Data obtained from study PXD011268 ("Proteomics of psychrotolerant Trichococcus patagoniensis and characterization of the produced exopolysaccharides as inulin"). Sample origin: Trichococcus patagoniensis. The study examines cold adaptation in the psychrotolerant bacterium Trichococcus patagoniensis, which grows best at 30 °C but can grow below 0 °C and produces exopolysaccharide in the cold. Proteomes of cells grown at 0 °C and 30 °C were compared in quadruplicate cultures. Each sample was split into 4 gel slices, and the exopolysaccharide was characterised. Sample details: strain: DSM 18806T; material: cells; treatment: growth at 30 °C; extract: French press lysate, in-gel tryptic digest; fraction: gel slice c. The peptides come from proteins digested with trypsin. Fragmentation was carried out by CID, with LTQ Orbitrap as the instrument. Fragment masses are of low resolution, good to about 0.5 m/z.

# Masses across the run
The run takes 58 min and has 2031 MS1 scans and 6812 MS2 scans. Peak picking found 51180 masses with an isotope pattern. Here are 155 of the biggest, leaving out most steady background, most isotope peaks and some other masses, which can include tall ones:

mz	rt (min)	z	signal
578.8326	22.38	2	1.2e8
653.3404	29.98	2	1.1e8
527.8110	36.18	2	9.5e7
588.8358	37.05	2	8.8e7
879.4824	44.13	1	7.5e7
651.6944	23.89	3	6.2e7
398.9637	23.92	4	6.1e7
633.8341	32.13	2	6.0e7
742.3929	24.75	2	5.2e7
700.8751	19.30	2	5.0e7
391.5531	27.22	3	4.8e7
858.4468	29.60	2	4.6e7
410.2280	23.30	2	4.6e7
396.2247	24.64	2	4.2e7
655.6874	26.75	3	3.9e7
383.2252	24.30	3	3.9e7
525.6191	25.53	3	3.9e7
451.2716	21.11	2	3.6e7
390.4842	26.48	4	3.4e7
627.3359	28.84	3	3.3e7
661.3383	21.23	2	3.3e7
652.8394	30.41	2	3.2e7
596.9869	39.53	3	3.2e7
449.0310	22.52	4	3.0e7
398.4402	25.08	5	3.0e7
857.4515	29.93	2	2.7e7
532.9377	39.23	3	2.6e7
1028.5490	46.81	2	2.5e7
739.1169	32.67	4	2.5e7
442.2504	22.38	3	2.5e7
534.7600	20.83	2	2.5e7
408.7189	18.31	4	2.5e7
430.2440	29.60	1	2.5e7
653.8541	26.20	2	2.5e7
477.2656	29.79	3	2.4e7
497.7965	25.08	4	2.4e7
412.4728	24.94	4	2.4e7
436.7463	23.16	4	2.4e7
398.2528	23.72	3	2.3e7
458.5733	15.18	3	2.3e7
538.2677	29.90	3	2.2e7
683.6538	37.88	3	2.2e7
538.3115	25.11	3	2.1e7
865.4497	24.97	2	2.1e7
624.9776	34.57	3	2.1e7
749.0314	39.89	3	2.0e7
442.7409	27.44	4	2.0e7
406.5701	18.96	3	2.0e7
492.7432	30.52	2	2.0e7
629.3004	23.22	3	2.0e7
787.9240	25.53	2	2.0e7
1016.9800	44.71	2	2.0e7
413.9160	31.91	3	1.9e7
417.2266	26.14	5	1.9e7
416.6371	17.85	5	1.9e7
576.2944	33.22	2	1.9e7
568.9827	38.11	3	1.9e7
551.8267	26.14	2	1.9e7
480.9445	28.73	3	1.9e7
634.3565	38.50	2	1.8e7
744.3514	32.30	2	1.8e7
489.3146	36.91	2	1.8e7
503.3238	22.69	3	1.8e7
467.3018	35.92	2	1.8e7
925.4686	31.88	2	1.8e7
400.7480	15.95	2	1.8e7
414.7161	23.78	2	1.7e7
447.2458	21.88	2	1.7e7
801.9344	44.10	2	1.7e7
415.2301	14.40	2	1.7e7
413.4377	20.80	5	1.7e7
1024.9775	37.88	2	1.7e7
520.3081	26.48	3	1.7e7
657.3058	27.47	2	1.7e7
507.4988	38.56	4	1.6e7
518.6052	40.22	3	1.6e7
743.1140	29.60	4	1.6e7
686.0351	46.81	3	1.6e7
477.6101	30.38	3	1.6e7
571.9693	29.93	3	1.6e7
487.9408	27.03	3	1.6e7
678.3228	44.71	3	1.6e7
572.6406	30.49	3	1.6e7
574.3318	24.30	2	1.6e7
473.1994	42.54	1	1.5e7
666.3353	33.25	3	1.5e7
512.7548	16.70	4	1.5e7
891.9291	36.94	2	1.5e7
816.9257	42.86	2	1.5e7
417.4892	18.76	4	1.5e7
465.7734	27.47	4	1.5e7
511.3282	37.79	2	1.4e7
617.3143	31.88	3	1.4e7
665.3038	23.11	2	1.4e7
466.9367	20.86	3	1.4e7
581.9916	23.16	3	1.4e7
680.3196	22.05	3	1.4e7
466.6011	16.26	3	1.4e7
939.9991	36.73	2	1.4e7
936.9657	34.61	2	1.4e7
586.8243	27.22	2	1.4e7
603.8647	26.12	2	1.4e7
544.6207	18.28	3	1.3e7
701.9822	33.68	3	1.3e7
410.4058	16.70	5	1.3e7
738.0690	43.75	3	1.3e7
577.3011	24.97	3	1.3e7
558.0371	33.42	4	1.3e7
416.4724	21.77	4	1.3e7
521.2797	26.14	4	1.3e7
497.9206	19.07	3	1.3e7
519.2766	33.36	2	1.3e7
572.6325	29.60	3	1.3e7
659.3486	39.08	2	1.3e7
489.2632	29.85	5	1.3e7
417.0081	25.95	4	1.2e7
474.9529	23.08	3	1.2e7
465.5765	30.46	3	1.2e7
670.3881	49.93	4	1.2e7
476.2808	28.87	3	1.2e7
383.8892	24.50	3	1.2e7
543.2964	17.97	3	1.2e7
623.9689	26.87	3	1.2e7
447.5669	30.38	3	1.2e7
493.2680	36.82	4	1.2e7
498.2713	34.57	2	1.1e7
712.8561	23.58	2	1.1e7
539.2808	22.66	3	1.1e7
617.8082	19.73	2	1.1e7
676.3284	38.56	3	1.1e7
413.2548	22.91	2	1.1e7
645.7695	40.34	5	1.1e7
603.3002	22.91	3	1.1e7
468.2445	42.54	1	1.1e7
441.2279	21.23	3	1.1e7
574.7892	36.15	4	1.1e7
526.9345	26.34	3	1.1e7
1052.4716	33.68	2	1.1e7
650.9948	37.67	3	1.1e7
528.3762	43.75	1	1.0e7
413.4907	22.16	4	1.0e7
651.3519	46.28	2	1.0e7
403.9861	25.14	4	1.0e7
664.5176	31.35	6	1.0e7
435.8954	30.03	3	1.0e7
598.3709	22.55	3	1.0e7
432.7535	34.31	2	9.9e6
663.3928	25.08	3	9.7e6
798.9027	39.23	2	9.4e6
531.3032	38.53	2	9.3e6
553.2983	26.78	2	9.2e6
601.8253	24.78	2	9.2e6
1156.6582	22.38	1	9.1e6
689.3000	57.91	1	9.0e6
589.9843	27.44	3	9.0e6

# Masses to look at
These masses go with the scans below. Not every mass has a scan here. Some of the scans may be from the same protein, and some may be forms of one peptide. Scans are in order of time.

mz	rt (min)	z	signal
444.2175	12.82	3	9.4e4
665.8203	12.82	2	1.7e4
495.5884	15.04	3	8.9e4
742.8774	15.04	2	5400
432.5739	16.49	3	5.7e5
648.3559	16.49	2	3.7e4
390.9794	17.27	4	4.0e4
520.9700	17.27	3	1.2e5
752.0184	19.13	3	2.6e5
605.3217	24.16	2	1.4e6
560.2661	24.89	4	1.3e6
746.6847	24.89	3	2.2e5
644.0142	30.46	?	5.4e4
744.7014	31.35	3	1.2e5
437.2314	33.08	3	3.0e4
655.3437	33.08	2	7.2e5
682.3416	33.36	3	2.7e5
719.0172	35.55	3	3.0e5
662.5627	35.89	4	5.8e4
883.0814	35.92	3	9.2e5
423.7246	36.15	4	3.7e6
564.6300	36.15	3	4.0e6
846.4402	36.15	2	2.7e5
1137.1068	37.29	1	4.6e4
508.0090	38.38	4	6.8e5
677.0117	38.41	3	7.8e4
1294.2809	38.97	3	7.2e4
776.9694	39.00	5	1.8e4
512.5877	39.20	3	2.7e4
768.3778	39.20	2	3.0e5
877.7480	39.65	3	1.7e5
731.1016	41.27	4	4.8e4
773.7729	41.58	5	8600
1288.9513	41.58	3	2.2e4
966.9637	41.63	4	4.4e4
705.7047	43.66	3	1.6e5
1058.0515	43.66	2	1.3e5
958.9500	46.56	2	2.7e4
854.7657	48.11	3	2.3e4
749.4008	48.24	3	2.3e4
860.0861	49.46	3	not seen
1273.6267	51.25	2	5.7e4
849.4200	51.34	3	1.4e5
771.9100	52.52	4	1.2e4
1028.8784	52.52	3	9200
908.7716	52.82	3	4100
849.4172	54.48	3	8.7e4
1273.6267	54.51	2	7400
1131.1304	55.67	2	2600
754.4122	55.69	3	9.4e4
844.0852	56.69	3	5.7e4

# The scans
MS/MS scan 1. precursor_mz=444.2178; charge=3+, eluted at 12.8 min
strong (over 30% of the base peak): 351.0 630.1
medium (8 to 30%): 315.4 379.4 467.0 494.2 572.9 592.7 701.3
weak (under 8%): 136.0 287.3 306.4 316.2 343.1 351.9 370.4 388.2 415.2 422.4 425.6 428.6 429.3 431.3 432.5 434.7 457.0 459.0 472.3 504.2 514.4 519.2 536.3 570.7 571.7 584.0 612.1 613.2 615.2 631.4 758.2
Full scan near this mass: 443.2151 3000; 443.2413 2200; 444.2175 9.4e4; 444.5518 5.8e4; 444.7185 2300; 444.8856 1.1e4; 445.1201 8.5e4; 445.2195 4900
Likeliest peptide: HAEEYAGNAQLK
How sure: 99%
Not ruled out: none found
Protein: Glucokinase (C8U37_10717, A0A2T5ILJ1)
Fragment annotation: y6 or b5 = 630.1, b6²⁺ or y7²⁺ = 351.0, y7 = 701.3, y5 = 572.9, b11²⁺ = 592.7, b7²⁺ = 379.4, y6²⁺ or b5²⁺ = 315.4, b4 = 467.0, y8²⁺ = 432.5, b9²⁺ = 472.3, y4 = 459.0, b5-H2O = 612.1, b7 = 758.2, imm Y = 136.0, y3 = 388.2

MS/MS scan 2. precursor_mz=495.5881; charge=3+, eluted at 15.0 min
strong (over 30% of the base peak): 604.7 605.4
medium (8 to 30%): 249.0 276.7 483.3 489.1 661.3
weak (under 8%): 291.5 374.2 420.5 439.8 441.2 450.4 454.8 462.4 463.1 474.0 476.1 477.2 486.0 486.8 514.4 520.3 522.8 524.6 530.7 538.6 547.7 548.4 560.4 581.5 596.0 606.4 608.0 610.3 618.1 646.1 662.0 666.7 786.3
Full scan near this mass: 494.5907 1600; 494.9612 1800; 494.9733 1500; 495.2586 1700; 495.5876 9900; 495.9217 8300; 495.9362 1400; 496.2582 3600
Likeliest peptide: YLNEGFSGGEKKR
How sure: 99%
Not ruled out: none found
Protein: Iron-regulated ABC transporter ATPase subunit SufC (C8U37_1126, A0A2T5IIU6)
Fragment annotation: y11²⁺ = 604.7, y9²⁺ = 483.3, y12²⁺ = 661.3, a2 or y7-NH3³⁺ = 249.0, b4 = 520.3, y4 = 560.4, b3-NH3 = 374.2

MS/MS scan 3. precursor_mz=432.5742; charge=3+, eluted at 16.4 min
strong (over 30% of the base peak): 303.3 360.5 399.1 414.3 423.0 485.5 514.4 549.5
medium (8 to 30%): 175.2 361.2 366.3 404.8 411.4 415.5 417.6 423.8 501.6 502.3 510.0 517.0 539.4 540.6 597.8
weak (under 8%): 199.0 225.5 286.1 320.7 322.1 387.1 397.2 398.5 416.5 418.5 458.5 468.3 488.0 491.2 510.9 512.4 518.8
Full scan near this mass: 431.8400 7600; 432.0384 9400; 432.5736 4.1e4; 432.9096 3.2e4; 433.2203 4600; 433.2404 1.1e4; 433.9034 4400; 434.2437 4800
Likeliest peptide: TPQPVREAIER
How sure: 99%
Not ruled out: none found
Protein: Glucokinase (C8U37_10717, A0A2T5ILJ1)
Fragment annotation: y8²⁺ = 485.5, y9²⁺ = 549.5, y10³⁺ = 399.1, y9-H2O²⁺ = 540.6, y1 = 175.2, y10²⁺ = 597.8, b7²⁺ = 404.8, b2 = 199.0

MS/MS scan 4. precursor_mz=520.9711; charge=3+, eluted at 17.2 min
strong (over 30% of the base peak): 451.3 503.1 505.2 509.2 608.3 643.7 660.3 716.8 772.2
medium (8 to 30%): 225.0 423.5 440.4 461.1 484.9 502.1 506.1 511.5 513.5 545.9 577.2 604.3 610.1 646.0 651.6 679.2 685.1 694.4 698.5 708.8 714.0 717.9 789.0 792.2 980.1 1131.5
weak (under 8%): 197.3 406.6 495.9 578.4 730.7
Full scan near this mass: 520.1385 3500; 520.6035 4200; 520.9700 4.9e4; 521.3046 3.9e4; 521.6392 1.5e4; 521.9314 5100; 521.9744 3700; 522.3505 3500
Likeliest peptide: KLTSVDKANVLASSK
How sure: 99%
Not ruled out: none found
Protein: 3-isopropylmalate dehydrogenase (leuB, A0A2T5IAW4)
Fragment annotation: y5 = 505.2, y14²⁺ = 716.8, y13²⁺ = 660.3, b7 = 772.2, y12²⁺ = 610.1, y5 iso1 = 506.1, y8 = 789.0, y11 = 1131.5, y13³⁺ = 440.4, y12³⁺ = 406.6

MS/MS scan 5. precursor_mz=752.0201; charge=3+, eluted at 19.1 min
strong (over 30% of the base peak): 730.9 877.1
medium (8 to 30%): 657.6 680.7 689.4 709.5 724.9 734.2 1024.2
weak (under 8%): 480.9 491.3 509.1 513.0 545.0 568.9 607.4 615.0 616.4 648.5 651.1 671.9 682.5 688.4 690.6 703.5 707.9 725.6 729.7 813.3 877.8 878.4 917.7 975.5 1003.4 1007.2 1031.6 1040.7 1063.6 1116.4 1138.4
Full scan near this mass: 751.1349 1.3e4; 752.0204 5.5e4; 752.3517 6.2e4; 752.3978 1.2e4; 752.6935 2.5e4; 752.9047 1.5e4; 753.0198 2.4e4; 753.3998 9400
Likeliest peptide: KLDEKM[Oxidation]EILNMPEEM[Dioxidation]AER
How sure: 30%
Not ruled out: KLDEKM[Oxidation]EILNM[Dioxidation]PEEMAER, probability 10%; anything else, probability 60%
The site of the modification is ambiguous.
Protein: Iron-regulated ABC transporter ATPase subunit SufC (C8U37_1126, A0A2T5IIU6), if the peptide is right
Fragment annotation, assuming the first: y8 = 1024.2, y17³⁺ = 709.5, y9 = 1138.4, b9 = 1116.4, y17²⁺ = 1063.6, b8 = 1003.4

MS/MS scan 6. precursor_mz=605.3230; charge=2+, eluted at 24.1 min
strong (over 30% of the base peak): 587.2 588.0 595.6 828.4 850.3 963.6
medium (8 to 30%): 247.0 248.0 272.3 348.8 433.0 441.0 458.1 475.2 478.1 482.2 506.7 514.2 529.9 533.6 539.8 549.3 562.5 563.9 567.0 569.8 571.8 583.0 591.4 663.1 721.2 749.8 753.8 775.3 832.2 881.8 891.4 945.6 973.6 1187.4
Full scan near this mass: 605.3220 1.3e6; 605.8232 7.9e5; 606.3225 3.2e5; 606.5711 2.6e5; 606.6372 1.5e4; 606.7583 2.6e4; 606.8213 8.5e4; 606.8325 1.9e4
Likeliest peptide: VFIDGTEVTTK
How sure: 98%
Not ruled out: none found
Protein: Putative glutamine transport system ATP-binding protein (C8U37_11424, A0A2T5IHM0)
Fragment annotation: y8 = 850.3, y9 = 963.6, y9²⁺ = 482.2, b4 = 475.2, b5-H2O = 514.2, b2 = 247.0

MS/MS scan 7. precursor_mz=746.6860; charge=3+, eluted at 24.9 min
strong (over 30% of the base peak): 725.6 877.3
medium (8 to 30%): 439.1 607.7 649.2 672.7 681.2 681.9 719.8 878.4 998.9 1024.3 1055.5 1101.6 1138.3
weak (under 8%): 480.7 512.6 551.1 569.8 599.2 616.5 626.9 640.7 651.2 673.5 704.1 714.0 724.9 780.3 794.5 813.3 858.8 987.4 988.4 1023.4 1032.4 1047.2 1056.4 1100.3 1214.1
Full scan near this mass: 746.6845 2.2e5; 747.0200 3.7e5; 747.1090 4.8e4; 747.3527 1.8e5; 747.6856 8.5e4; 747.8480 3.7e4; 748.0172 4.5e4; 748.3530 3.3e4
Likeliest peptide: KLDEKMEILNM[Oxidation]PEEM[Oxidation]AER
How sure: 99%
Not ruled out: none found
Protein: Iron-regulated ABC transporter ATPase subunit SufC (C8U37_1126, A0A2T5IIU6)
Fragment annotation: y7 = 877.3, y7 iso1 = 878.4, y17²⁺ = 1055.5, b10²⁺ = 607.7, b11²⁺ = 681.2, y8 = 1024.3, y16²⁺ = 998.9, b11-H2O²⁺ or b11-NH3²⁺ = 672.7, y9 = 1138.3, y7²⁺ = 439.1, y9²⁺ = 569.8, b8 = 987.4, y5 = 651.2, b14²⁺ = 858.8, b17-H2O²⁺ = 1023.4, b13²⁺ = 794.5, b17²⁺ = 1032.4, y6 = 780.3, b8 iso1 = 988.4

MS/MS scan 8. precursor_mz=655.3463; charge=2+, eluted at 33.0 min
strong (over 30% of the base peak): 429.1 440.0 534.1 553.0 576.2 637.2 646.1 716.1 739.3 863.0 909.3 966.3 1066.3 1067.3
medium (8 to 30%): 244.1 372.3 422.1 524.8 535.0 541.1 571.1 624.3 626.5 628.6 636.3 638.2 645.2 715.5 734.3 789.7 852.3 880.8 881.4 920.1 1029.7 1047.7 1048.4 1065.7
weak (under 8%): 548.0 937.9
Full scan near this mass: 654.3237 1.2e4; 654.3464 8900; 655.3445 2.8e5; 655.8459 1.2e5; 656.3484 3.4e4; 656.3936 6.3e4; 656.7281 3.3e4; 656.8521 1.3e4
Likeliest peptide: ELTGGLYFGQPK
How sure: 99%
Not ruled out: none found
Protein: 3-isopropylmalate dehydrogenase (leuB, A0A2T5IAW4)
Fragment annotation: y6 = 739.3, precursor-H2O²⁺ = 646.1, y5 = 576.2, y10 = 1067.3, y9 = 966.3, y10²⁺ = 534.1, b10 = 1066.3, y4 = 429.1, b5-H2O = 440.0, y8 = 909.3, y2 = 244.1, y7 = 852.3, b6 = 571.1, b7 = 734.3, y3 = 372.3, b8 = 881.4

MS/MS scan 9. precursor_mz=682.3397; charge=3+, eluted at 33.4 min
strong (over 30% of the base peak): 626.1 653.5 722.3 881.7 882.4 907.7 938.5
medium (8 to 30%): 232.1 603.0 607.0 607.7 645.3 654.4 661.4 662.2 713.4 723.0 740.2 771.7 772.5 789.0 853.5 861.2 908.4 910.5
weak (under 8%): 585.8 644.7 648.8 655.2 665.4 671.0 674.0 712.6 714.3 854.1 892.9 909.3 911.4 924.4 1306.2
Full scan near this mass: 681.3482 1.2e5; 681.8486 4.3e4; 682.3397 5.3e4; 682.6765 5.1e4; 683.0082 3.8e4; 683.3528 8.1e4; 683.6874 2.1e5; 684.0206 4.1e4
Likeliest peptide: LLNYVHPTFVHVM[Oxidation]MDGR
How sure: 55%
Not ruled out: LLNYVHPTFVHVMM[Oxidation]DGR, probability 35%
The site of the modification is ambiguous.
Protein: Iron-regulated ABC transporter ATPase subunit SufC (C8U37_1126, A0A2T5IIU6)
Fragment annotation, assuming the first: b8 = 938.5, b15²⁺ = 907.7, y12²⁺ or b6-H2O = 722.3, y11²⁺ = 653.5, b11²⁺ = 661.4, y13²⁺ = 771.7, b6 = 740.2, y5-H2O or y15³⁺ = 607.0, y2 = 232.1, y7 = 861.2, b5 = 603.0, y12-H2O²⁺ = 712.6

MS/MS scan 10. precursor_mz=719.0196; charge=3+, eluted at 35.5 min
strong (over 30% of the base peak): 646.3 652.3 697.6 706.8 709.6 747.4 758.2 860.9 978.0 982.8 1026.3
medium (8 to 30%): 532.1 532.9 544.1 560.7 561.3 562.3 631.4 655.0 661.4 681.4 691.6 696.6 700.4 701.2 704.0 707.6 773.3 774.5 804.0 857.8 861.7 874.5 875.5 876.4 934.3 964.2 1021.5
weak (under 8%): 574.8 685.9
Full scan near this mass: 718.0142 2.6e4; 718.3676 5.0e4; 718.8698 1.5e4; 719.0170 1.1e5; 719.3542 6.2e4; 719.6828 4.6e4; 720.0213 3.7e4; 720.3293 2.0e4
Likeliest peptide: LSSM[Oxidation]NITMVVVTHEM[Oxidation]GFAR
How sure: 95%
Not ruled out: none found
Protein: Putative glutamine transport system ATP-binding protein (C8U37_11424, A0A2T5IHM0)
Fragment annotation: y13²⁺ = 747.4, y17³⁺ = 652.3, y17²⁺ = 978.0, y15²⁺ = 860.9, y18²⁺ = 1021.5, y11²⁺ = 631.4, y14²⁺ = 804.0, y15³⁺ = 574.8

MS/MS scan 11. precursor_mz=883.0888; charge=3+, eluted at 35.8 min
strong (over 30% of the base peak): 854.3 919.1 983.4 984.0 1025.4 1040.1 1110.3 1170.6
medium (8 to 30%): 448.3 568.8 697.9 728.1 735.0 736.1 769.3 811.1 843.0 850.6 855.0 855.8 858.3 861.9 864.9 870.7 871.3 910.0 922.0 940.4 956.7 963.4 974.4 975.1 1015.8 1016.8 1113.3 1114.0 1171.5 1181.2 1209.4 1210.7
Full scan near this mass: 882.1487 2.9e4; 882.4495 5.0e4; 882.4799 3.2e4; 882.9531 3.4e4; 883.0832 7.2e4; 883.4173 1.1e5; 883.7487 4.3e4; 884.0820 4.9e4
Likeliest peptide: C[Carbamidomethyl]M[Oxidation]NFLEEPTDGKVFIDGTEVTTK
How sure: 99%
Not ruled out: none found
Protein: Putative glutamine transport system ATP-binding protein (C8U37_11424, A0A2T5IHM0)
Fragment annotation: y19²⁺ = 1040.1, y21²⁺ = 1170.6, y16²⁺ = 854.3, y18²⁺ = 983.4, y17²⁺ = 919.1, y10 = 1110.3, y13²⁺ = 697.9, y20²⁺ = 1113.3, y11 = 1209.4, y9 = 963.4, y7 = 735.0, b6 = 811.1, y4 = 448.3, b13²⁺ = 769.3, b4 = 568.8, b16²⁺ = 956.7, y18-H2O²⁺ = 974.4, b14²⁺ = 843.0

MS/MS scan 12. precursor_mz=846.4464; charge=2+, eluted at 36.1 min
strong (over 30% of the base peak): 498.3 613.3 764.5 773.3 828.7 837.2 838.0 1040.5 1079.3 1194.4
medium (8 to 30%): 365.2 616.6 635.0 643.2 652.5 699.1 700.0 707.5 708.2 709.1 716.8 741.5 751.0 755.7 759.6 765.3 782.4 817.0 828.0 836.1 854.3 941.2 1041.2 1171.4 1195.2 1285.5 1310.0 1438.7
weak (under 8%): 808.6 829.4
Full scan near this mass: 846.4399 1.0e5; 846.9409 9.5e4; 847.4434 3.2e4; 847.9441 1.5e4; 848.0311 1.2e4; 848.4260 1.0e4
Likeliest peptide: RPEDDKISVMNFIK
How sure: 99%
Not ruled out: none found
Protein: Iron-regulated ABC transporter ATPase subunit SufC (C8U37_1126, A0A2T5IIU6)
Fragment annotation: precursor-H2O²⁺ = 837.2, b13²⁺ = 773.3, b5 = 613.3, y10 = 1194.4, y9 = 1079.3, b9 = 1040.5, b4 = 498.3, b12²⁺ = 716.8, b10 = 1171.4, y10 iso1 = 1195.2, y5 = 652.5, b7 = 854.3, y12 = 1438.7, b11 = 1285.5, b3-H2O = 365.2, b8 = 941.2, b6 = 741.5

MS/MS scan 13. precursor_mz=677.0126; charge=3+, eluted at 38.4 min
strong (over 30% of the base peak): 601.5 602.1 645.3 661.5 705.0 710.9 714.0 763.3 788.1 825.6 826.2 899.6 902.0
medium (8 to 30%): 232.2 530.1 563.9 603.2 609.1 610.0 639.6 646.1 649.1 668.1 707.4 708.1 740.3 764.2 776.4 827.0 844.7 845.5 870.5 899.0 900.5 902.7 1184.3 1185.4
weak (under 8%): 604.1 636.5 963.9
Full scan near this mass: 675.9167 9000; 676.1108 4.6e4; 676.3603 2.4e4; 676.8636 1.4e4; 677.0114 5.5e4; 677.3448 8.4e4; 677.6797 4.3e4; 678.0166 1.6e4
Likeliest peptide: LLNYVHPTFVHVMMDGR
How sure: 99%
Not ruled out: none found
Protein: Iron-regulated ABC transporter ATPase subunit SufC (C8U37_1126, A0A2T5IIU6)
Fragment annotation: b15²⁺ = 899.6, y15²⁺ = 902.0, y12²⁺ = 714.0, b11²⁺ = 661.5, b12²⁺ = 710.9, y11²⁺ = 645.3, y15³⁺ = 601.5, y13²⁺ = 763.3, b6 = 740.3, y14²⁺ = 844.7, y5 = 609.1, y6 = 708.1, b10 = 1184.3, y2 = 232.2, b13²⁺ = 776.4, b10 iso1 = 1185.4, y5 iso1 = 610.0, y11-H2O²⁺ = 636.5

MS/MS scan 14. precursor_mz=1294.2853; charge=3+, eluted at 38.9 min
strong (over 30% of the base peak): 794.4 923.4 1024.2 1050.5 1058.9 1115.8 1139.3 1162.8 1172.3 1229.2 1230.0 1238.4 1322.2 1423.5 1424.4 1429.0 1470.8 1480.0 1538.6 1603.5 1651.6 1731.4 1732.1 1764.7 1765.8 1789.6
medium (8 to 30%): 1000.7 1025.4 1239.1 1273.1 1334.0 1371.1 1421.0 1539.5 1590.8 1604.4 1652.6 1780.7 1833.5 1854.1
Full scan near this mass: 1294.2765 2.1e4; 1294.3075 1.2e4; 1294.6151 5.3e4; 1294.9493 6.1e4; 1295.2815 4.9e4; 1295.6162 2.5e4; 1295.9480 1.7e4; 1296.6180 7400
Likeliest peptide: STLSQAIM[Oxidation]GHPSYTITQGQVLLDGQDVTEM[Oxidation]EVDER
How sure: 90%
Not ruled out: none found
Protein: Iron-regulated ABC transporter ATPase subunit SufC (C8U37_1126, A0A2T5IIU6)
Fragment annotation: b27²⁺ = 1429.0, y8 = 1024.2, b21²⁺ = 1115.8, b20²⁺ = 1058.9, b15 = 1603.5, y10 = 1238.4, y13 = 1538.6, b33²⁺ = 1789.6, y15 = 1764.7, b32²⁺ = 1732.1, b22²⁺ = 1172.3, y14 = 1651.6, b28-H2O²⁺ = 1470.8, y20²⁺ or b11 = 1139.3, b23²⁺ = 1230.0, y12 = 1423.5, b25²⁺ = 1322.2, y6 = 794.4, b28²⁺ = 1480.0, y7 = 923.4, y15 iso1 = 1765.8, y14 iso1 = 1652.6, b15 iso1 = 1604.4, b34²⁺ = 1854.1, y28²⁺ = 1590.8, b33-NH3²⁺ or b33-H2O²⁺ = 1780.7, y13 iso1 = 1539.5

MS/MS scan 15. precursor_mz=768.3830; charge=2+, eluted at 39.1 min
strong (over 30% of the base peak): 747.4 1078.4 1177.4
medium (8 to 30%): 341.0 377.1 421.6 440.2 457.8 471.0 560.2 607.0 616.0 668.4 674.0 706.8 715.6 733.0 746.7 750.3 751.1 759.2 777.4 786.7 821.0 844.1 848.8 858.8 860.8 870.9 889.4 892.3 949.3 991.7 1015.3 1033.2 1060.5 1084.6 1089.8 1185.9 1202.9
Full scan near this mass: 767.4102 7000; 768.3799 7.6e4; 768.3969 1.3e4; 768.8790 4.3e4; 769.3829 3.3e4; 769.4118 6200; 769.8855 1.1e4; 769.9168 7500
Likeliest peptide: EAGTVEGAFNLNWK
How sure: 99%
Not ruled out: none found
Protein: Glucokinase (C8U37_10717, A0A2T5ILJ1)
Fragment annotation: y9 = 1078.4, y10 = 1177.4, b5-H2O = 440.2, y8 = 949.3, precursor-H2O²⁺ = 759.2, y4 = 560.2, y5 = 674.0, b9-H2O = 844.1, y9-H2O = 1060.5, y12²⁺ = 668.4, b4-H2O = 341.0, y7 = 892.3

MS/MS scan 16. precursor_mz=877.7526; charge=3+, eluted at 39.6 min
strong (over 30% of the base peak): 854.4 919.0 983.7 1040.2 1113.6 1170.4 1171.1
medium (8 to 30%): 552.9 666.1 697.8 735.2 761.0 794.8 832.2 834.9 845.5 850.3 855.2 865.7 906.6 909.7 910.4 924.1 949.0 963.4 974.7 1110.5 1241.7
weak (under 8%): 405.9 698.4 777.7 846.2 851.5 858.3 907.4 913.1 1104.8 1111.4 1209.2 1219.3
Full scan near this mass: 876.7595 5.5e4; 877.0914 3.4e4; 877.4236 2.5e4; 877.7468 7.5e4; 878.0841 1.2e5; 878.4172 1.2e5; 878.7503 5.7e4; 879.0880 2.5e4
Relative to scan 11, this peptide measures about 16.01 Da lighter. Recurring here: scan 11's y10, y13²⁺, y16²⁺, y17²⁺, y18²⁺, y19²⁺, y20²⁺ and y21²⁺. Shifted by that mass, divided by the ion's charge: scan 11's b14²⁺ to 834.9, b16²⁺ to 949.0.
Likeliest peptide: C[Carbamidomethyl]MNFLEEPTDGKVFIDGTEVTTK
How sure: 99%
Not ruled out: none found
Protein: Putative glutamine transport system ATP-binding protein (C8U37_11424, A0A2T5IHM0)
Fragment annotation: y19²⁺ = 1040.2, y18²⁺ = 983.7, y20²⁺ = 1113.6, y21²⁺ = 1170.4, y16²⁺ = 854.4, y17²⁺ = 919.0, y10 = 1110.5, y8 = 850.3, y9 = 963.4, y7 = 735.2, b14²⁺ = 834.9, y17-NH3²⁺ or y17-H2O²⁺ = 910.4, b5 = 666.1, y8-H2O = 832.2, y16-H2O²⁺ = 845.5, y13²⁺ = 697.8, b16²⁺ = 949.0, b3 = 405.9, y10 iso1 = 1111.4, b10-H2O = 1219.3, y8 iso1 = 851.5

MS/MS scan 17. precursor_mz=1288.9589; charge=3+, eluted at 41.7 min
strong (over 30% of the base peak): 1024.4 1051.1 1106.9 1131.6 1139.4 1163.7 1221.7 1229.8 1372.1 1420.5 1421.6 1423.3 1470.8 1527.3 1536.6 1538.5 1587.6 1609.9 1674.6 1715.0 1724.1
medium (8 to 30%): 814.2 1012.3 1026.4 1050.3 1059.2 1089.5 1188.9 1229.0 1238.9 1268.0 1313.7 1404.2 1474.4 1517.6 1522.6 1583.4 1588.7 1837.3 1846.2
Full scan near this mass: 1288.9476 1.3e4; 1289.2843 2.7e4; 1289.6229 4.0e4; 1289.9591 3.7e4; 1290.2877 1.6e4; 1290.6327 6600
Relative to scan 14, the neutral mass is about 15.98 Da lighter. Shared peaks include that scan's y8, y12 and y13. Moved by the same mass, divided by the ion's charge: that scan's b15 to 1587.6, b20²⁺ to 1051.1, b23²⁺ to 1221.7, b32²⁺ to 1724.1, b34²⁺ to 1846.2.
Likeliest peptide: STLSQAIMGHPSYTITQGQVLLDGQDVTEM[Oxidation]EVDER
How sure: 90%
Not ruled out: none found
Protein: Iron-regulated ABC transporter ATPase subunit SufC (C8U37_1126, A0A2T5IIU6)
Fragment annotation: b23²⁺ = 1221.7, y30²⁺ or b31²⁺ = 1674.6, b15 = 1587.6, b30²⁺ = 1609.9, y25²⁺ = 1420.5, y13 = 1538.5, y8 = 1024.4, b32²⁺ = 1724.1, y12 = 1423.3, b20²⁺ = 1051.1, y20²⁺ = 1139.4, b29²⁺ = 1536.6, y24²⁺ or b26²⁺ = 1372.1, b29-H2O²⁺ = 1527.3, b22²⁺ = 1163.7, b34-NH3²⁺ or b34-H2O²⁺ = 1837.3, b15 iso1 = 1588.7, y27²⁺ = 1517.6, b34²⁺ = 1846.2, y32³⁺ = 1188.9, b10 = 1026.4, b8-H2O = 814.2, b14 = 1474.4

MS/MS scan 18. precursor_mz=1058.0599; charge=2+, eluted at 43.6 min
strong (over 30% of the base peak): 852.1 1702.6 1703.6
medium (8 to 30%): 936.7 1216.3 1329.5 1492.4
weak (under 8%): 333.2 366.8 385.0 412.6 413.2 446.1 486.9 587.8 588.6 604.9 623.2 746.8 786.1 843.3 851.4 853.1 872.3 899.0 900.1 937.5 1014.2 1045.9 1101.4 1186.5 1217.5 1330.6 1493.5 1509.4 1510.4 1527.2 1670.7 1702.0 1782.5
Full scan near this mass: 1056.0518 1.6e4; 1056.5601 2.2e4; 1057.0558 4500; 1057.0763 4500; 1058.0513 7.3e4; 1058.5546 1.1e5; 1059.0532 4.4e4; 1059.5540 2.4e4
Likeliest peptide: EIGIPIYIDNDANVAALGEK
How sure: 99%
Not ruled out: none found
Protein: Glucokinase (C8U37_10717, A0A2T5ILJ1)
Fragment annotation: y16²⁺ = 852.1, y16 = 1702.6, y16 iso1 = 1703.6, y14 = 1492.4, y12 = 1216.3, y13 = 1329.5, y18²⁺ = 936.7, y14 iso1 = 1493.5, b7 = 786.1, y12 iso1 = 1217.5, y11 = 1101.4, b17 = 1782.5, b14-NH3 = 1510.4, y13 iso1 = 1330.6, b6 = 623.2, y6 = 587.8, b14-H2O = 1509.4, a4 = 385.0, y14²⁺ = 746.8, b4 = 413.2, y4 = 446.1, b9 = 1014.2, y9 = 872.3

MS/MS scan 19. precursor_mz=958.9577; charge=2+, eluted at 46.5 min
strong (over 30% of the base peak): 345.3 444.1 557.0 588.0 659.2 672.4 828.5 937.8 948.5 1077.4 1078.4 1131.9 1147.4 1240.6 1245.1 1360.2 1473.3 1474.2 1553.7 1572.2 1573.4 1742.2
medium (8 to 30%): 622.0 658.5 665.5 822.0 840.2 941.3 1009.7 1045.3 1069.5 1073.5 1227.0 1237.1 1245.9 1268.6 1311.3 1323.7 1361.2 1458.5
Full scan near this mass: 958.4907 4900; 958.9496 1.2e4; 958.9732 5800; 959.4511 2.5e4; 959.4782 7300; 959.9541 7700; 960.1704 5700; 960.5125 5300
Likeliest peptide: EAEEM[Oxidation]AYEYLDIVGLR
How sure: 99%
Not ruled out: none found
Protein: Putative glutamine transport system ATP-binding protein (C8U37_11424, A0A2T5IHM0)
Fragment annotation: b10 = 1245.1, b12 = 1473.3, b13 = 1572.2, y9 = 1077.4, y10 = 1240.6, b13 iso1 = 1573.4, y4 = 444.1, b12 iso1 = 1474.2, y8 = 948.5, y5 = 557.0, b11 = 1360.2, y9 iso1 = 1078.4, b5-H2O = 588.0, y3 = 345.3, y6 = 672.4, b7 = 840.2, y12 = 1458.5, b11 iso1 = 1361.2, b10 iso1 = 1245.9, y11 = 1311.3, b7-H2O = 822.0

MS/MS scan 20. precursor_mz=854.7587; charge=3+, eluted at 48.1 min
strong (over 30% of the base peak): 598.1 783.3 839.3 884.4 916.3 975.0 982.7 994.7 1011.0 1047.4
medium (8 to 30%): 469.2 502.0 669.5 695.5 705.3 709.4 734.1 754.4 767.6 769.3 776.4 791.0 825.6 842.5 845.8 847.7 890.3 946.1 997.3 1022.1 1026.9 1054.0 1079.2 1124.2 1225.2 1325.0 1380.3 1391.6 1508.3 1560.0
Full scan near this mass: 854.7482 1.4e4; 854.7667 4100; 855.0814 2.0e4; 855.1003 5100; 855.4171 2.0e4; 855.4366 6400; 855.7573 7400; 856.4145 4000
Likeliest peptide: AGLFLAM[Oxidation]QYPSEIAGITNAEFM[Oxidation]R
How sure: 90%
Not ruled out: none found
Protein: Iron-regulated ABC transporter ATPase subunit SufC (C8U37_1126, A0A2T5IIU6)
Fragment annotation: y6 = 783.3, b19²⁺ = 982.7, y7 = 884.4, b20²⁺ = 1047.4, y4 = 598.1, y14²⁺ = 776.4, y3 = 469.2, b5 = 502.0, b17²⁺ = 890.3, y18-H2O²⁺ = 1022.1, y8 = 997.3

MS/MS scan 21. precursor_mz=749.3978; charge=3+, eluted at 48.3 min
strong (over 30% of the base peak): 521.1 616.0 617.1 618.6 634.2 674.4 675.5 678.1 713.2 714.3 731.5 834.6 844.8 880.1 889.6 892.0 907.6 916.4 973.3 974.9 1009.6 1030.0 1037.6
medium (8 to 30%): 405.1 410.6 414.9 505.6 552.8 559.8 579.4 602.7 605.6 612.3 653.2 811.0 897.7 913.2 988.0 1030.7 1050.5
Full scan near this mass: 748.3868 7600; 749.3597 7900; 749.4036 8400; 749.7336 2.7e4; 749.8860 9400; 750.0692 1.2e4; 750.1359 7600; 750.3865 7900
Likeliest peptide: unassigned

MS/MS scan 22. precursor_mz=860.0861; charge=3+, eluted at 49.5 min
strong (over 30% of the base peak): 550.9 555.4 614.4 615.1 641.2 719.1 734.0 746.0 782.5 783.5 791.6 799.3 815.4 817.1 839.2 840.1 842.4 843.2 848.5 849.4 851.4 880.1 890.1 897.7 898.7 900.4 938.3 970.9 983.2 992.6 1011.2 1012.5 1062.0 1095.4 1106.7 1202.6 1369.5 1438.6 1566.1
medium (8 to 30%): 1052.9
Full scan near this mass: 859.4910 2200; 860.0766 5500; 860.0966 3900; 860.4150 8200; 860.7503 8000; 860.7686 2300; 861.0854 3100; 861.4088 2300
Likeliest peptide: AGLFLAM[Oxidation]QYPSEIAGITNAEFM[Dioxidation]R
How sure: 35%
Not ruled out: anything else, probability 65%
Protein: Iron-regulated ABC transporter ATPase subunit SufC (C8U37_1126, A0A2T5IIU6), if the peptide is right
Fragment annotation: y6 = 799.3, b16²⁺ = 840.1, b22²⁺ = 1202.6, y19²⁺ = 1095.4, y7 = 900.4, b8 = 848.5, b19²⁺ = 983.2, b15²⁺ = 783.5, b14-H2O²⁺ = 746.0, y4 = 614.4

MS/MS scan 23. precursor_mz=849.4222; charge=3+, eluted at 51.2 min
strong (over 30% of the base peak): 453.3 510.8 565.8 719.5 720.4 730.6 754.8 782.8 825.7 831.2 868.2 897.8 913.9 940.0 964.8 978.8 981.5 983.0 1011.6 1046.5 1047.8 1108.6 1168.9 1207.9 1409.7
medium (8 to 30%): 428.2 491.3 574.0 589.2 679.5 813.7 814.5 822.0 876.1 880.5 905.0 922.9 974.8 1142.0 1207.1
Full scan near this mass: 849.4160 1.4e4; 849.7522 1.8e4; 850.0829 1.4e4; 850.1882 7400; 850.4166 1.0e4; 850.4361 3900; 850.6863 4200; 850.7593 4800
Compared with scan 20, the neutral mass is about 16.01 Da lighter. Shared peaks include scan 20's b19²⁺ and b20²⁺. Shifted by that mass: that scan's y3 to 453.3, y8 to 981.5.
Likeliest peptide: AGLFLAM[Oxidation]QYPSEIAGITNAEFMR
How sure: 90%
Not ruled out: none found
Protein: Iron-regulated ABC transporter ATPase subunit SufC (C8U37_1126, A0A2T5IIU6)
Fragment annotation: b19²⁺ = 983.0, b14²⁺ = 754.8, y3 = 453.3, b9 = 1011.6, b13²⁺ = 719.5, y8 = 981.5, y16²⁺ = 913.9, b20²⁺ = 1047.8, b10 = 1108.6, y16-H2O²⁺ = 905.0, y8²⁺ = 491.3, b11-H2O²⁺ = 589.2

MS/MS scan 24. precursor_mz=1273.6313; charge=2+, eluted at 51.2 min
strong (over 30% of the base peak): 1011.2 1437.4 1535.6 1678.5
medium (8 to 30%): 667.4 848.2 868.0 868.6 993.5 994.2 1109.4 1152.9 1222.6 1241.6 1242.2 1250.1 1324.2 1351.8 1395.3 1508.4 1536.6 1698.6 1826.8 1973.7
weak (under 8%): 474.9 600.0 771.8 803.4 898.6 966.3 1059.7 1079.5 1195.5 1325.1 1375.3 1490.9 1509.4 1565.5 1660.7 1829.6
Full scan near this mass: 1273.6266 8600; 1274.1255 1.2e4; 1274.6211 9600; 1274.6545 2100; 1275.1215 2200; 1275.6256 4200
Likeliest peptide: AGLFLAM[Oxidation]QYPSEIAGITNAEFMR
How sure: 99%
Not ruled out: none found
Protein: Iron-regulated ABC transporter ATPase subunit SufC (C8U37_1126, A0A2T5IIU6)
Fragment annotation: y14 = 1535.6, b16 = 1678.5, b9 = 1011.2, b13 = 1437.4, y20²⁺ = 1152.9, y10 = 1109.4, b14 = 1508.4, y7 = 868.0, b9-H2O = 993.5, b12 = 1324.2, y14 iso1 = 1536.6, y15 = 1698.6, y16 = 1826.8, y11 = 1222.6, b9-NH3 = 994.2, b8 = 848.2, y17 = 1973.7, y19²⁺ = 1079.5, b16-H2O = 1660.7, b14 iso1 = 1509.4, b12 iso1 = 1325.1, b15 = 1565.5, b11 = 1195.5

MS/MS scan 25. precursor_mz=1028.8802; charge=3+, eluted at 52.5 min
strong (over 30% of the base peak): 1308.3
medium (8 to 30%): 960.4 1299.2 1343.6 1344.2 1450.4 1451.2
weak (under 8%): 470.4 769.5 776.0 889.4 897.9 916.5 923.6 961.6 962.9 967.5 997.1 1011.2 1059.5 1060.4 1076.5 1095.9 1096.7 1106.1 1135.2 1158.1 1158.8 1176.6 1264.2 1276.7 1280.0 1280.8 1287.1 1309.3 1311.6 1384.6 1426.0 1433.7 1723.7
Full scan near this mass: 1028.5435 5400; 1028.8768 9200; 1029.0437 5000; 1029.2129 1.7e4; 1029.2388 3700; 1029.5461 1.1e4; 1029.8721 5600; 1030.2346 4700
Likeliest peptide: LADVAPTMLDLLNVEKPAEM[Oxidation]TGESLIVKA
How sure: 90%
Not ruled out: none found
Protein: 2,3-bisphosphoglycerate-independent phosphoglycerate mutase (gpmI, A0A2T5IN72)
Fragment annotation: y24²⁺ = 1308.3, y25²⁺ or y13-H2O = 1343.6, y27²⁺ = 1450.4, y24-H2O²⁺ = 1299.2, b19²⁺ = 1011.2, y17²⁺ = 916.5, y11-NH3 = 1176.6, b5 = 470.4

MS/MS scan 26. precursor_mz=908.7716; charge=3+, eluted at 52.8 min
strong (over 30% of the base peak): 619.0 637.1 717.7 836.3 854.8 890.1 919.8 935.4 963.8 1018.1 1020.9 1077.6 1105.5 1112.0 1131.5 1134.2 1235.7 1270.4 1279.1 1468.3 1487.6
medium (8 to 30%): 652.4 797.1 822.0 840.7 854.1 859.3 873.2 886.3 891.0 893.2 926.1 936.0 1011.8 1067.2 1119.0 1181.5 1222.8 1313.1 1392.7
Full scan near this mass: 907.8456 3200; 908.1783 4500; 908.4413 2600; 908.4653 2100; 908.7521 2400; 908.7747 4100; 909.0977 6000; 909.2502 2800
Likeliest peptide: unknown

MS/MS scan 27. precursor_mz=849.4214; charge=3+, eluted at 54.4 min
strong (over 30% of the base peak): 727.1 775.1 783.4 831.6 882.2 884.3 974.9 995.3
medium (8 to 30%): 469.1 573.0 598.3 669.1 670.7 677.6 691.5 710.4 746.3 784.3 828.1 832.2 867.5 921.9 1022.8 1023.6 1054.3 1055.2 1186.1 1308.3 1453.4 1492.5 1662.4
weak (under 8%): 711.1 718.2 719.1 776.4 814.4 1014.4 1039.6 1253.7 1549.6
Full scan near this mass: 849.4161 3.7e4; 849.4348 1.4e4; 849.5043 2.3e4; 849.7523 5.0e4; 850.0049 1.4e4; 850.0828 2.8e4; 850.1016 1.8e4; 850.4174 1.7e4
Against scan 20, the neutral mass is about 16.01 Da lighter. Recurring here: that scan's y3, y4, y6, y7 and y14²⁺. Shifted by that mass, divided by the ion's charge: scan 20's b17²⁺ to 882.2, b19²⁺ to 974.9, b20²⁺ to 1039.6.
Likeliest peptide: AGLFLAMQYPSEIAGITNAEFM[Oxidation]R
How sure: 99%
Not ruled out: none found
Protein: Iron-regulated ABC transporter ATPase subunit SufC (C8U37_1126, A0A2T5IIU6)
Fragment annotation: y6 = 783.4, y7 = 884.3, b16²⁺ = 831.6, b19²⁺ = 974.9, b15²⁺ = 775.1, b17²⁺ = 882.2, b9 = 995.3, y9 = 1054.3, y4 = 598.3, b8 = 832.2, y18²⁺ = 1022.8, b12 = 1308.3, y5 = 669.1, y3 = 469.1, b6 = 573.0, y16²⁺ = 921.9, y9 iso1 = 1055.2, b14 = 1492.5, y6 iso1 = 784.3, b13²⁺ = 711.1, b8-H2O = 814.4, b15 = 1549.6, y14²⁺ = 776.4, b20²⁺ = 1039.6

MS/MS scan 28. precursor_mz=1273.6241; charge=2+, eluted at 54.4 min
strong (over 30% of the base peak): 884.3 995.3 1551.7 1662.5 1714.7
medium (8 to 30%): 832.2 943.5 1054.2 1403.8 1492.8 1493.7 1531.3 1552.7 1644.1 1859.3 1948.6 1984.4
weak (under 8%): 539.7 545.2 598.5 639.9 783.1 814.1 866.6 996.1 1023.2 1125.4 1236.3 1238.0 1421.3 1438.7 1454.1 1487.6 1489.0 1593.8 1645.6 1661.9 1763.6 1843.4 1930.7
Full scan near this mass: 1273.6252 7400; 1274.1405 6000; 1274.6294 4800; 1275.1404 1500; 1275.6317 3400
The same neutral mass as scan 27, at another charge and at about the same time. The peaks in common include that scan's b8, b9, b14, y6, y7, y9 and y18²⁺.
Likeliest peptide: AGLFLAMQYPSEIAGITNAEFM[Oxidation]R
How sure: 90%
Not ruled out: none found
Protein: Iron-regulated ABC transporter ATPase subunit SufC (C8U37_1126, A0A2T5IIU6)
Fragment annotation: y14 = 1551.7, b9 = 995.3, y15 = 1714.7, y7 = 884.3, b16 = 1662.5, y9 = 1054.2, b8 = 832.2, y14 iso1 = 1552.7, b13-H2O = 1403.8, b14 = 1492.8, b19 = 1948.6, y6 = 783.1, y18²⁺ = 1023.2, y10 = 1125.4, a6 = 545.2, b17 = 1763.6, y22²⁺ = 1238.0, b16-NH3 = 1645.6, b19-H2O = 1930.7

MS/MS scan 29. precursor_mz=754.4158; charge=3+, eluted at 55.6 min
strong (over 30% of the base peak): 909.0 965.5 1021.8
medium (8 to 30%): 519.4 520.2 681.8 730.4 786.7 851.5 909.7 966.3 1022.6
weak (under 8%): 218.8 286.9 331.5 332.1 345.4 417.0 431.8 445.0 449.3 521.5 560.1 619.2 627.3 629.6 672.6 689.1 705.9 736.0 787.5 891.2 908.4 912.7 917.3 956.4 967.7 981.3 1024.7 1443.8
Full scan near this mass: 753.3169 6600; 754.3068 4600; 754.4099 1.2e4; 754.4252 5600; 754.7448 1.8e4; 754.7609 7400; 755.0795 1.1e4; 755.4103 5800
Likeliest peptide: FAILDEIDSGLDIDALKVVSK
How sure: 90%
Not ruled out: none found
Protein: Iron-regulated ABC transporter ATPase subunit SufC (C8U37_1126, A0A2T5IIU6)
Fragment annotation: y18²⁺ = 965.5, y17²⁺ = 909.0, y19²⁺ = 1021.8, y19³⁺ = 681.8, y16²⁺ or b16²⁺ = 851.5, y14²⁺ = 730.4, y15-NH3³⁺ or y15-H2O³⁺ = 519.4, y15²⁺ = 786.7, b2 = 218.8, b4 = 445.0, b3 = 332.1, a4 = 417.0, b8 = 917.3, b6 = 689.1, y13²⁺ = 672.6

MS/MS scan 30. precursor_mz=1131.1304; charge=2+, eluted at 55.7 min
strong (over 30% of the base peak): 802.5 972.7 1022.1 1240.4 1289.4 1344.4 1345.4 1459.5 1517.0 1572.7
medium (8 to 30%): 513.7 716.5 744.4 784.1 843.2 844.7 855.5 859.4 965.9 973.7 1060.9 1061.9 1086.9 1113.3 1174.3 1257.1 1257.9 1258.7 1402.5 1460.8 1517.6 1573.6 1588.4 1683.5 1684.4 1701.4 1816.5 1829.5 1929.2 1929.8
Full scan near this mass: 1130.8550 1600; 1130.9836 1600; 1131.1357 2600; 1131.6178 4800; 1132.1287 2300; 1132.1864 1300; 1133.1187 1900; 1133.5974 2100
Likeliest peptide: FAILDEIDSGLDIDALKVVSK
How sure: 90%
Not ruled out: none found
Protein: Iron-regulated ABC transporter ATPase subunit SufC (C8U37_1126, A0A2T5IIU6)
Fragment annotation: y13 = 1344.4, y14 = 1459.5, y19²⁺ = 1022.1, b12 = 1289.4, y13 iso1 = 1345.4, y9 = 972.7, y15 = 1572.7, b7 = 802.5, y7 = 744.4, y9 iso1 = 973.7, y18²⁺ = 965.9, y18 = 1929.8, b7-H2O = 784.1, b14 = 1517.6, b13 = 1402.5, b15 = 1588.4, y8 = 859.4, y15 iso1 = 1573.6, b11 = 1174.3

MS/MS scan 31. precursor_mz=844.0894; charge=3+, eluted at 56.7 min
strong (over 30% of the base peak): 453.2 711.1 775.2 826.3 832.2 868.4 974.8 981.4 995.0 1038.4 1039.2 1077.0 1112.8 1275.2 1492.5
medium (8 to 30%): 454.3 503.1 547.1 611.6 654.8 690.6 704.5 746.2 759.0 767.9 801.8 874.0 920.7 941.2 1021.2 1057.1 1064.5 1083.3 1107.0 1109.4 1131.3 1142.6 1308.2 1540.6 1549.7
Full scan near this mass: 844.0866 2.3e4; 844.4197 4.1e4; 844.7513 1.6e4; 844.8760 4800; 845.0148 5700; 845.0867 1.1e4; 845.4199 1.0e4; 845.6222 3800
Relative to scan 28, the neutral mass is about 15.99 Da lighter. The peaks in common include scan 28's b14. Shifted by that mass: that scan's y7 to 868.4, y9 to 1038.4, y10 to 1109.4.
Likeliest peptide: AGLFLAMQYPSEIAGITNAEFMR
How sure: 90%
Not ruled out: none found
Protein: Iron-regulated ABC transporter ATPase subunit SufC (C8U37_1126, A0A2T5IIU6)
Fragment annotation: y7 = 868.4, b8 or b16²⁺ = 832.2, y9 = 1038.4, b15²⁺ = 775.2, b19²⁺ = 974.8, y9 iso1 = 1039.2, y8 = 981.4, b21²⁺ = 1112.8, y3 = 453.2, b14 = 1492.5, b13²⁺ = 711.1, y10 = 1109.4, b12²⁺ = 654.8, b7 = 704.5, a10 = 1064.5, y11²⁺ = 611.6, b15 = 1549.7

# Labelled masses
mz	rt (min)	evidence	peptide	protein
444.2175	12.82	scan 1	HAEEYAGNAQLK	Glucokinase (A0A2T5ILJ1)
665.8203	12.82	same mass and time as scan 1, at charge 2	HAEEYAGNAQLK	Glucokinase (A0A2T5ILJ1)
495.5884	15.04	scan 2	YLNEGFSGGEKKR	Iron-regulated ABC transporter ATPase subunit SufC (A0A2T5IIU6)
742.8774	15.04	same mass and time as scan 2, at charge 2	YLNEGFSGGEKKR	Iron-regulated ABC transporter ATPase subunit SufC (A0A2T5IIU6)
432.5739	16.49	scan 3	TPQPVREAIER	Glucokinase (A0A2T5ILJ1)
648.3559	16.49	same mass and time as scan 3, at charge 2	TPQPVREAIER	Glucokinase (A0A2T5ILJ1)
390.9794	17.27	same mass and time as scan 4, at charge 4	KLTSVDKANVLASSK	leuB
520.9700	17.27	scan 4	KLTSVDKANVLASSK	leuB
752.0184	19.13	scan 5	KLDEKM[Oxidation]EILNMPEEM[Dioxidation]AER (only a guess)	Iron-regulated ABC transporter ATPase subunit SufC (A0A2T5IIU6), if the peptide is right
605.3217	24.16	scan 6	VFIDGTEVTTK	Putative glutamine transport system ATP-binding protein (A0A2T5IHM0)
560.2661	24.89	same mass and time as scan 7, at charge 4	KLDEKMEILNM[Oxidation]PEEM[Oxidation]AER	Iron-regulated ABC transporter ATPase subunit SufC (A0A2T5IIU6)
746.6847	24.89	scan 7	KLDEKMEILNM[Oxidation]PEEM[Oxidation]AER	Iron-regulated ABC transporter ATPase subunit SufC (A0A2T5IIU6)
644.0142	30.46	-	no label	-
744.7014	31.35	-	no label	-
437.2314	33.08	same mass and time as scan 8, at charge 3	ELTGGLYFGQPK	leuB
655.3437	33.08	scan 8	ELTGGLYFGQPK	leuB
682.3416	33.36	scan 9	LLNYVHPTFVHVM[Oxidation]MDGR (site uncertain)	Iron-regulated ABC transporter ATPase subunit SufC (A0A2T5IIU6)
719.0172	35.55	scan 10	LSSM[Oxidation]NITMVVVTHEM[Oxidation]GFAR	Putative glutamine transport system ATP-binding protein (A0A2T5IHM0)
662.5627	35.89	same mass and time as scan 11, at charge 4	C[Carbamidomethyl]M[Oxidation]NFLEEPTDGKVFIDGTEVTTK	Putative glutamine transport system ATP-binding protein (A0A2T5IHM0)
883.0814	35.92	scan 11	C[Carbamidomethyl]M[Oxidation]NFLEEPTDGKVFIDGTEVTTK	Putative glutamine transport system ATP-binding protein (A0A2T5IHM0)
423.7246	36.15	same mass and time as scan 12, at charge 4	RPEDDKISVMNFIK	Iron-regulated ABC transporter ATPase subunit SufC (A0A2T5IIU6)
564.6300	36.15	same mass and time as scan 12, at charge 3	RPEDDKISVMNFIK	Iron-regulated ABC transporter ATPase subunit SufC (A0A2T5IIU6)
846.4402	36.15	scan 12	RPEDDKISVMNFIK	Iron-regulated ABC transporter ATPase subunit SufC (A0A2T5IIU6)
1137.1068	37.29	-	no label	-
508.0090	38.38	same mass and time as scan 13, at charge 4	LLNYVHPTFVHVMMDGR	Iron-regulated ABC transporter ATPase subunit SufC (A0A2T5IIU6)
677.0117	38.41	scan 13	LLNYVHPTFVHVMMDGR	Iron-regulated ABC transporter ATPase subunit SufC (A0A2T5IIU6)
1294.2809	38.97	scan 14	STLSQAIM[Oxidation]GHPSYTITQGQVLLDGQDVTEM[Oxidation]EVDER	Iron-regulated ABC transporter ATPase subunit SufC (A0A2T5IIU6)
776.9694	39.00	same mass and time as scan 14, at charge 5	STLSQAIM[Oxidation]GHPSYTITQGQVLLDGQDVTEM[Oxidation]EVDER	Iron-regulated ABC transporter ATPase subunit SufC (A0A2T5IIU6)
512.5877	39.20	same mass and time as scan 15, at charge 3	EAGTVEGAFNLNWK	Glucokinase (A0A2T5ILJ1)
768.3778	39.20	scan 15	EAGTVEGAFNLNWK	Glucokinase (A0A2T5ILJ1)
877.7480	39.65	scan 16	C[Carbamidomethyl]MNFLEEPTDGKVFIDGTEVTTK	Putative glutamine transport system ATP-binding protein (A0A2T5IHM0)
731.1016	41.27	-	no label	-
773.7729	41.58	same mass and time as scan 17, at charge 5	STLSQAIMGHPSYTITQGQVLLDGQDVTEM[Oxidation]EVDER	Iron-regulated ABC transporter ATPase subunit SufC (A0A2T5IIU6)
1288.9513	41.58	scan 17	STLSQAIMGHPSYTITQGQVLLDGQDVTEM[Oxidation]EVDER	Iron-regulated ABC transporter ATPase subunit SufC (A0A2T5IIU6)
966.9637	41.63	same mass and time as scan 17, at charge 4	STLSQAIMGHPSYTITQGQVLLDGQDVTEM[Oxidation]EVDER	Iron-regulated ABC transporter ATPase subunit SufC (A0A2T5IIU6)
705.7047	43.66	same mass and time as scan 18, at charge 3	EIGIPIYIDNDANVAALGEK	Glucokinase (A0A2T5ILJ1)
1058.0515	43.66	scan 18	EIGIPIYIDNDANVAALGEK	Glucokinase (A0A2T5ILJ1)
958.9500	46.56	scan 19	EAEEM[Oxidation]AYEYLDIVGLR	Putative glutamine transport system ATP-binding protein (A0A2T5IHM0)
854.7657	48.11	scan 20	AGLFLAM[Oxidation]QYPSEIAGITNAEFM[Oxidation]R	Iron-regulated ABC transporter ATPase subunit SufC (A0A2T5IIU6)
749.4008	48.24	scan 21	no label	-
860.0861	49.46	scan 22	AGLFLAM[Oxidation]QYPSEIAGITNAEFM[Dioxidation]R (only a guess)	Iron-regulated ABC transporter ATPase subunit SufC (A0A2T5IIU6), if the peptide is right
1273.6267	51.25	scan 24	AGLFLAM[Oxidation]QYPSEIAGITNAEFMR	Iron-regulated ABC transporter ATPase subunit SufC (A0A2T5IIU6)
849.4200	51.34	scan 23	AGLFLAM[Oxidation]QYPSEIAGITNAEFMR	Iron-regulated ABC transporter ATPase subunit SufC (A0A2T5IIU6)
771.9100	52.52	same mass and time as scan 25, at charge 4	LADVAPTMLDLLNVEKPAEM[Oxidation]TGESLIVKA	gpmI
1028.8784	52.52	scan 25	LADVAPTMLDLLNVEKPAEM[Oxidation]TGESLIVKA	gpmI
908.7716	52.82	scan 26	no label	-
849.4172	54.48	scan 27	AGLFLAMQYPSEIAGITNAEFM[Oxidation]R	Iron-regulated ABC transporter ATPase subunit SufC (A0A2T5IIU6)
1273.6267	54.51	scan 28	AGLFLAMQYPSEIAGITNAEFM[Oxidation]R	Iron-regulated ABC transporter ATPase subunit SufC (A0A2T5IIU6)
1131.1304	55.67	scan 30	FAILDEIDSGLDIDALKVVSK	Iron-regulated ABC transporter ATPase subunit SufC (A0A2T5IIU6)
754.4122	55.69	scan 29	FAILDEIDSGLDIDALKVVSK	Iron-regulated ABC transporter ATPase subunit SufC (A0A2T5IIU6)
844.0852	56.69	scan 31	AGLFLAMQYPSEIAGITNAEFMR	Iron-regulated ABC transporter ATPase subunit SufC (A0A2T5IIU6)

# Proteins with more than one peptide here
- Scans 1, 3, 15 and 18: 4 peptides of Glucokinase (C8U37_10717, A0A2T5ILJ1). These scans cover residues 79-123 and 200-211 of its 322 residues.
- Scans 2, 7, 9, 12, 13, 14, 17, 20, 23, 24, 27, 28, 29, 30 and 31: 7 peptides of Iron-regulated ABC transporter ATPase subunit SufC (C8U37_1126, A0A2T5IIU6). These scans cover residues 43-77, 80-102, 109-153, 166-186 and 207-223 of its 257 residues. Scans 5 and 22 may belong here too.
- Scans 4 and 8: 2 peptides of 3-isopropylmalate dehydrogenase (leuB, A0A2T5IAW4). These scans cover residues 133-144 and 179-193 of its 348 residues.
- Scans 6, 10, 11, 16 and 19: 4 peptides of Putative glutamine transport system ATP-binding protein (C8U37_11424, A0A2T5IHM0). These scans cover residues 46-68, 111-126 and 181-199 of its 240 residues.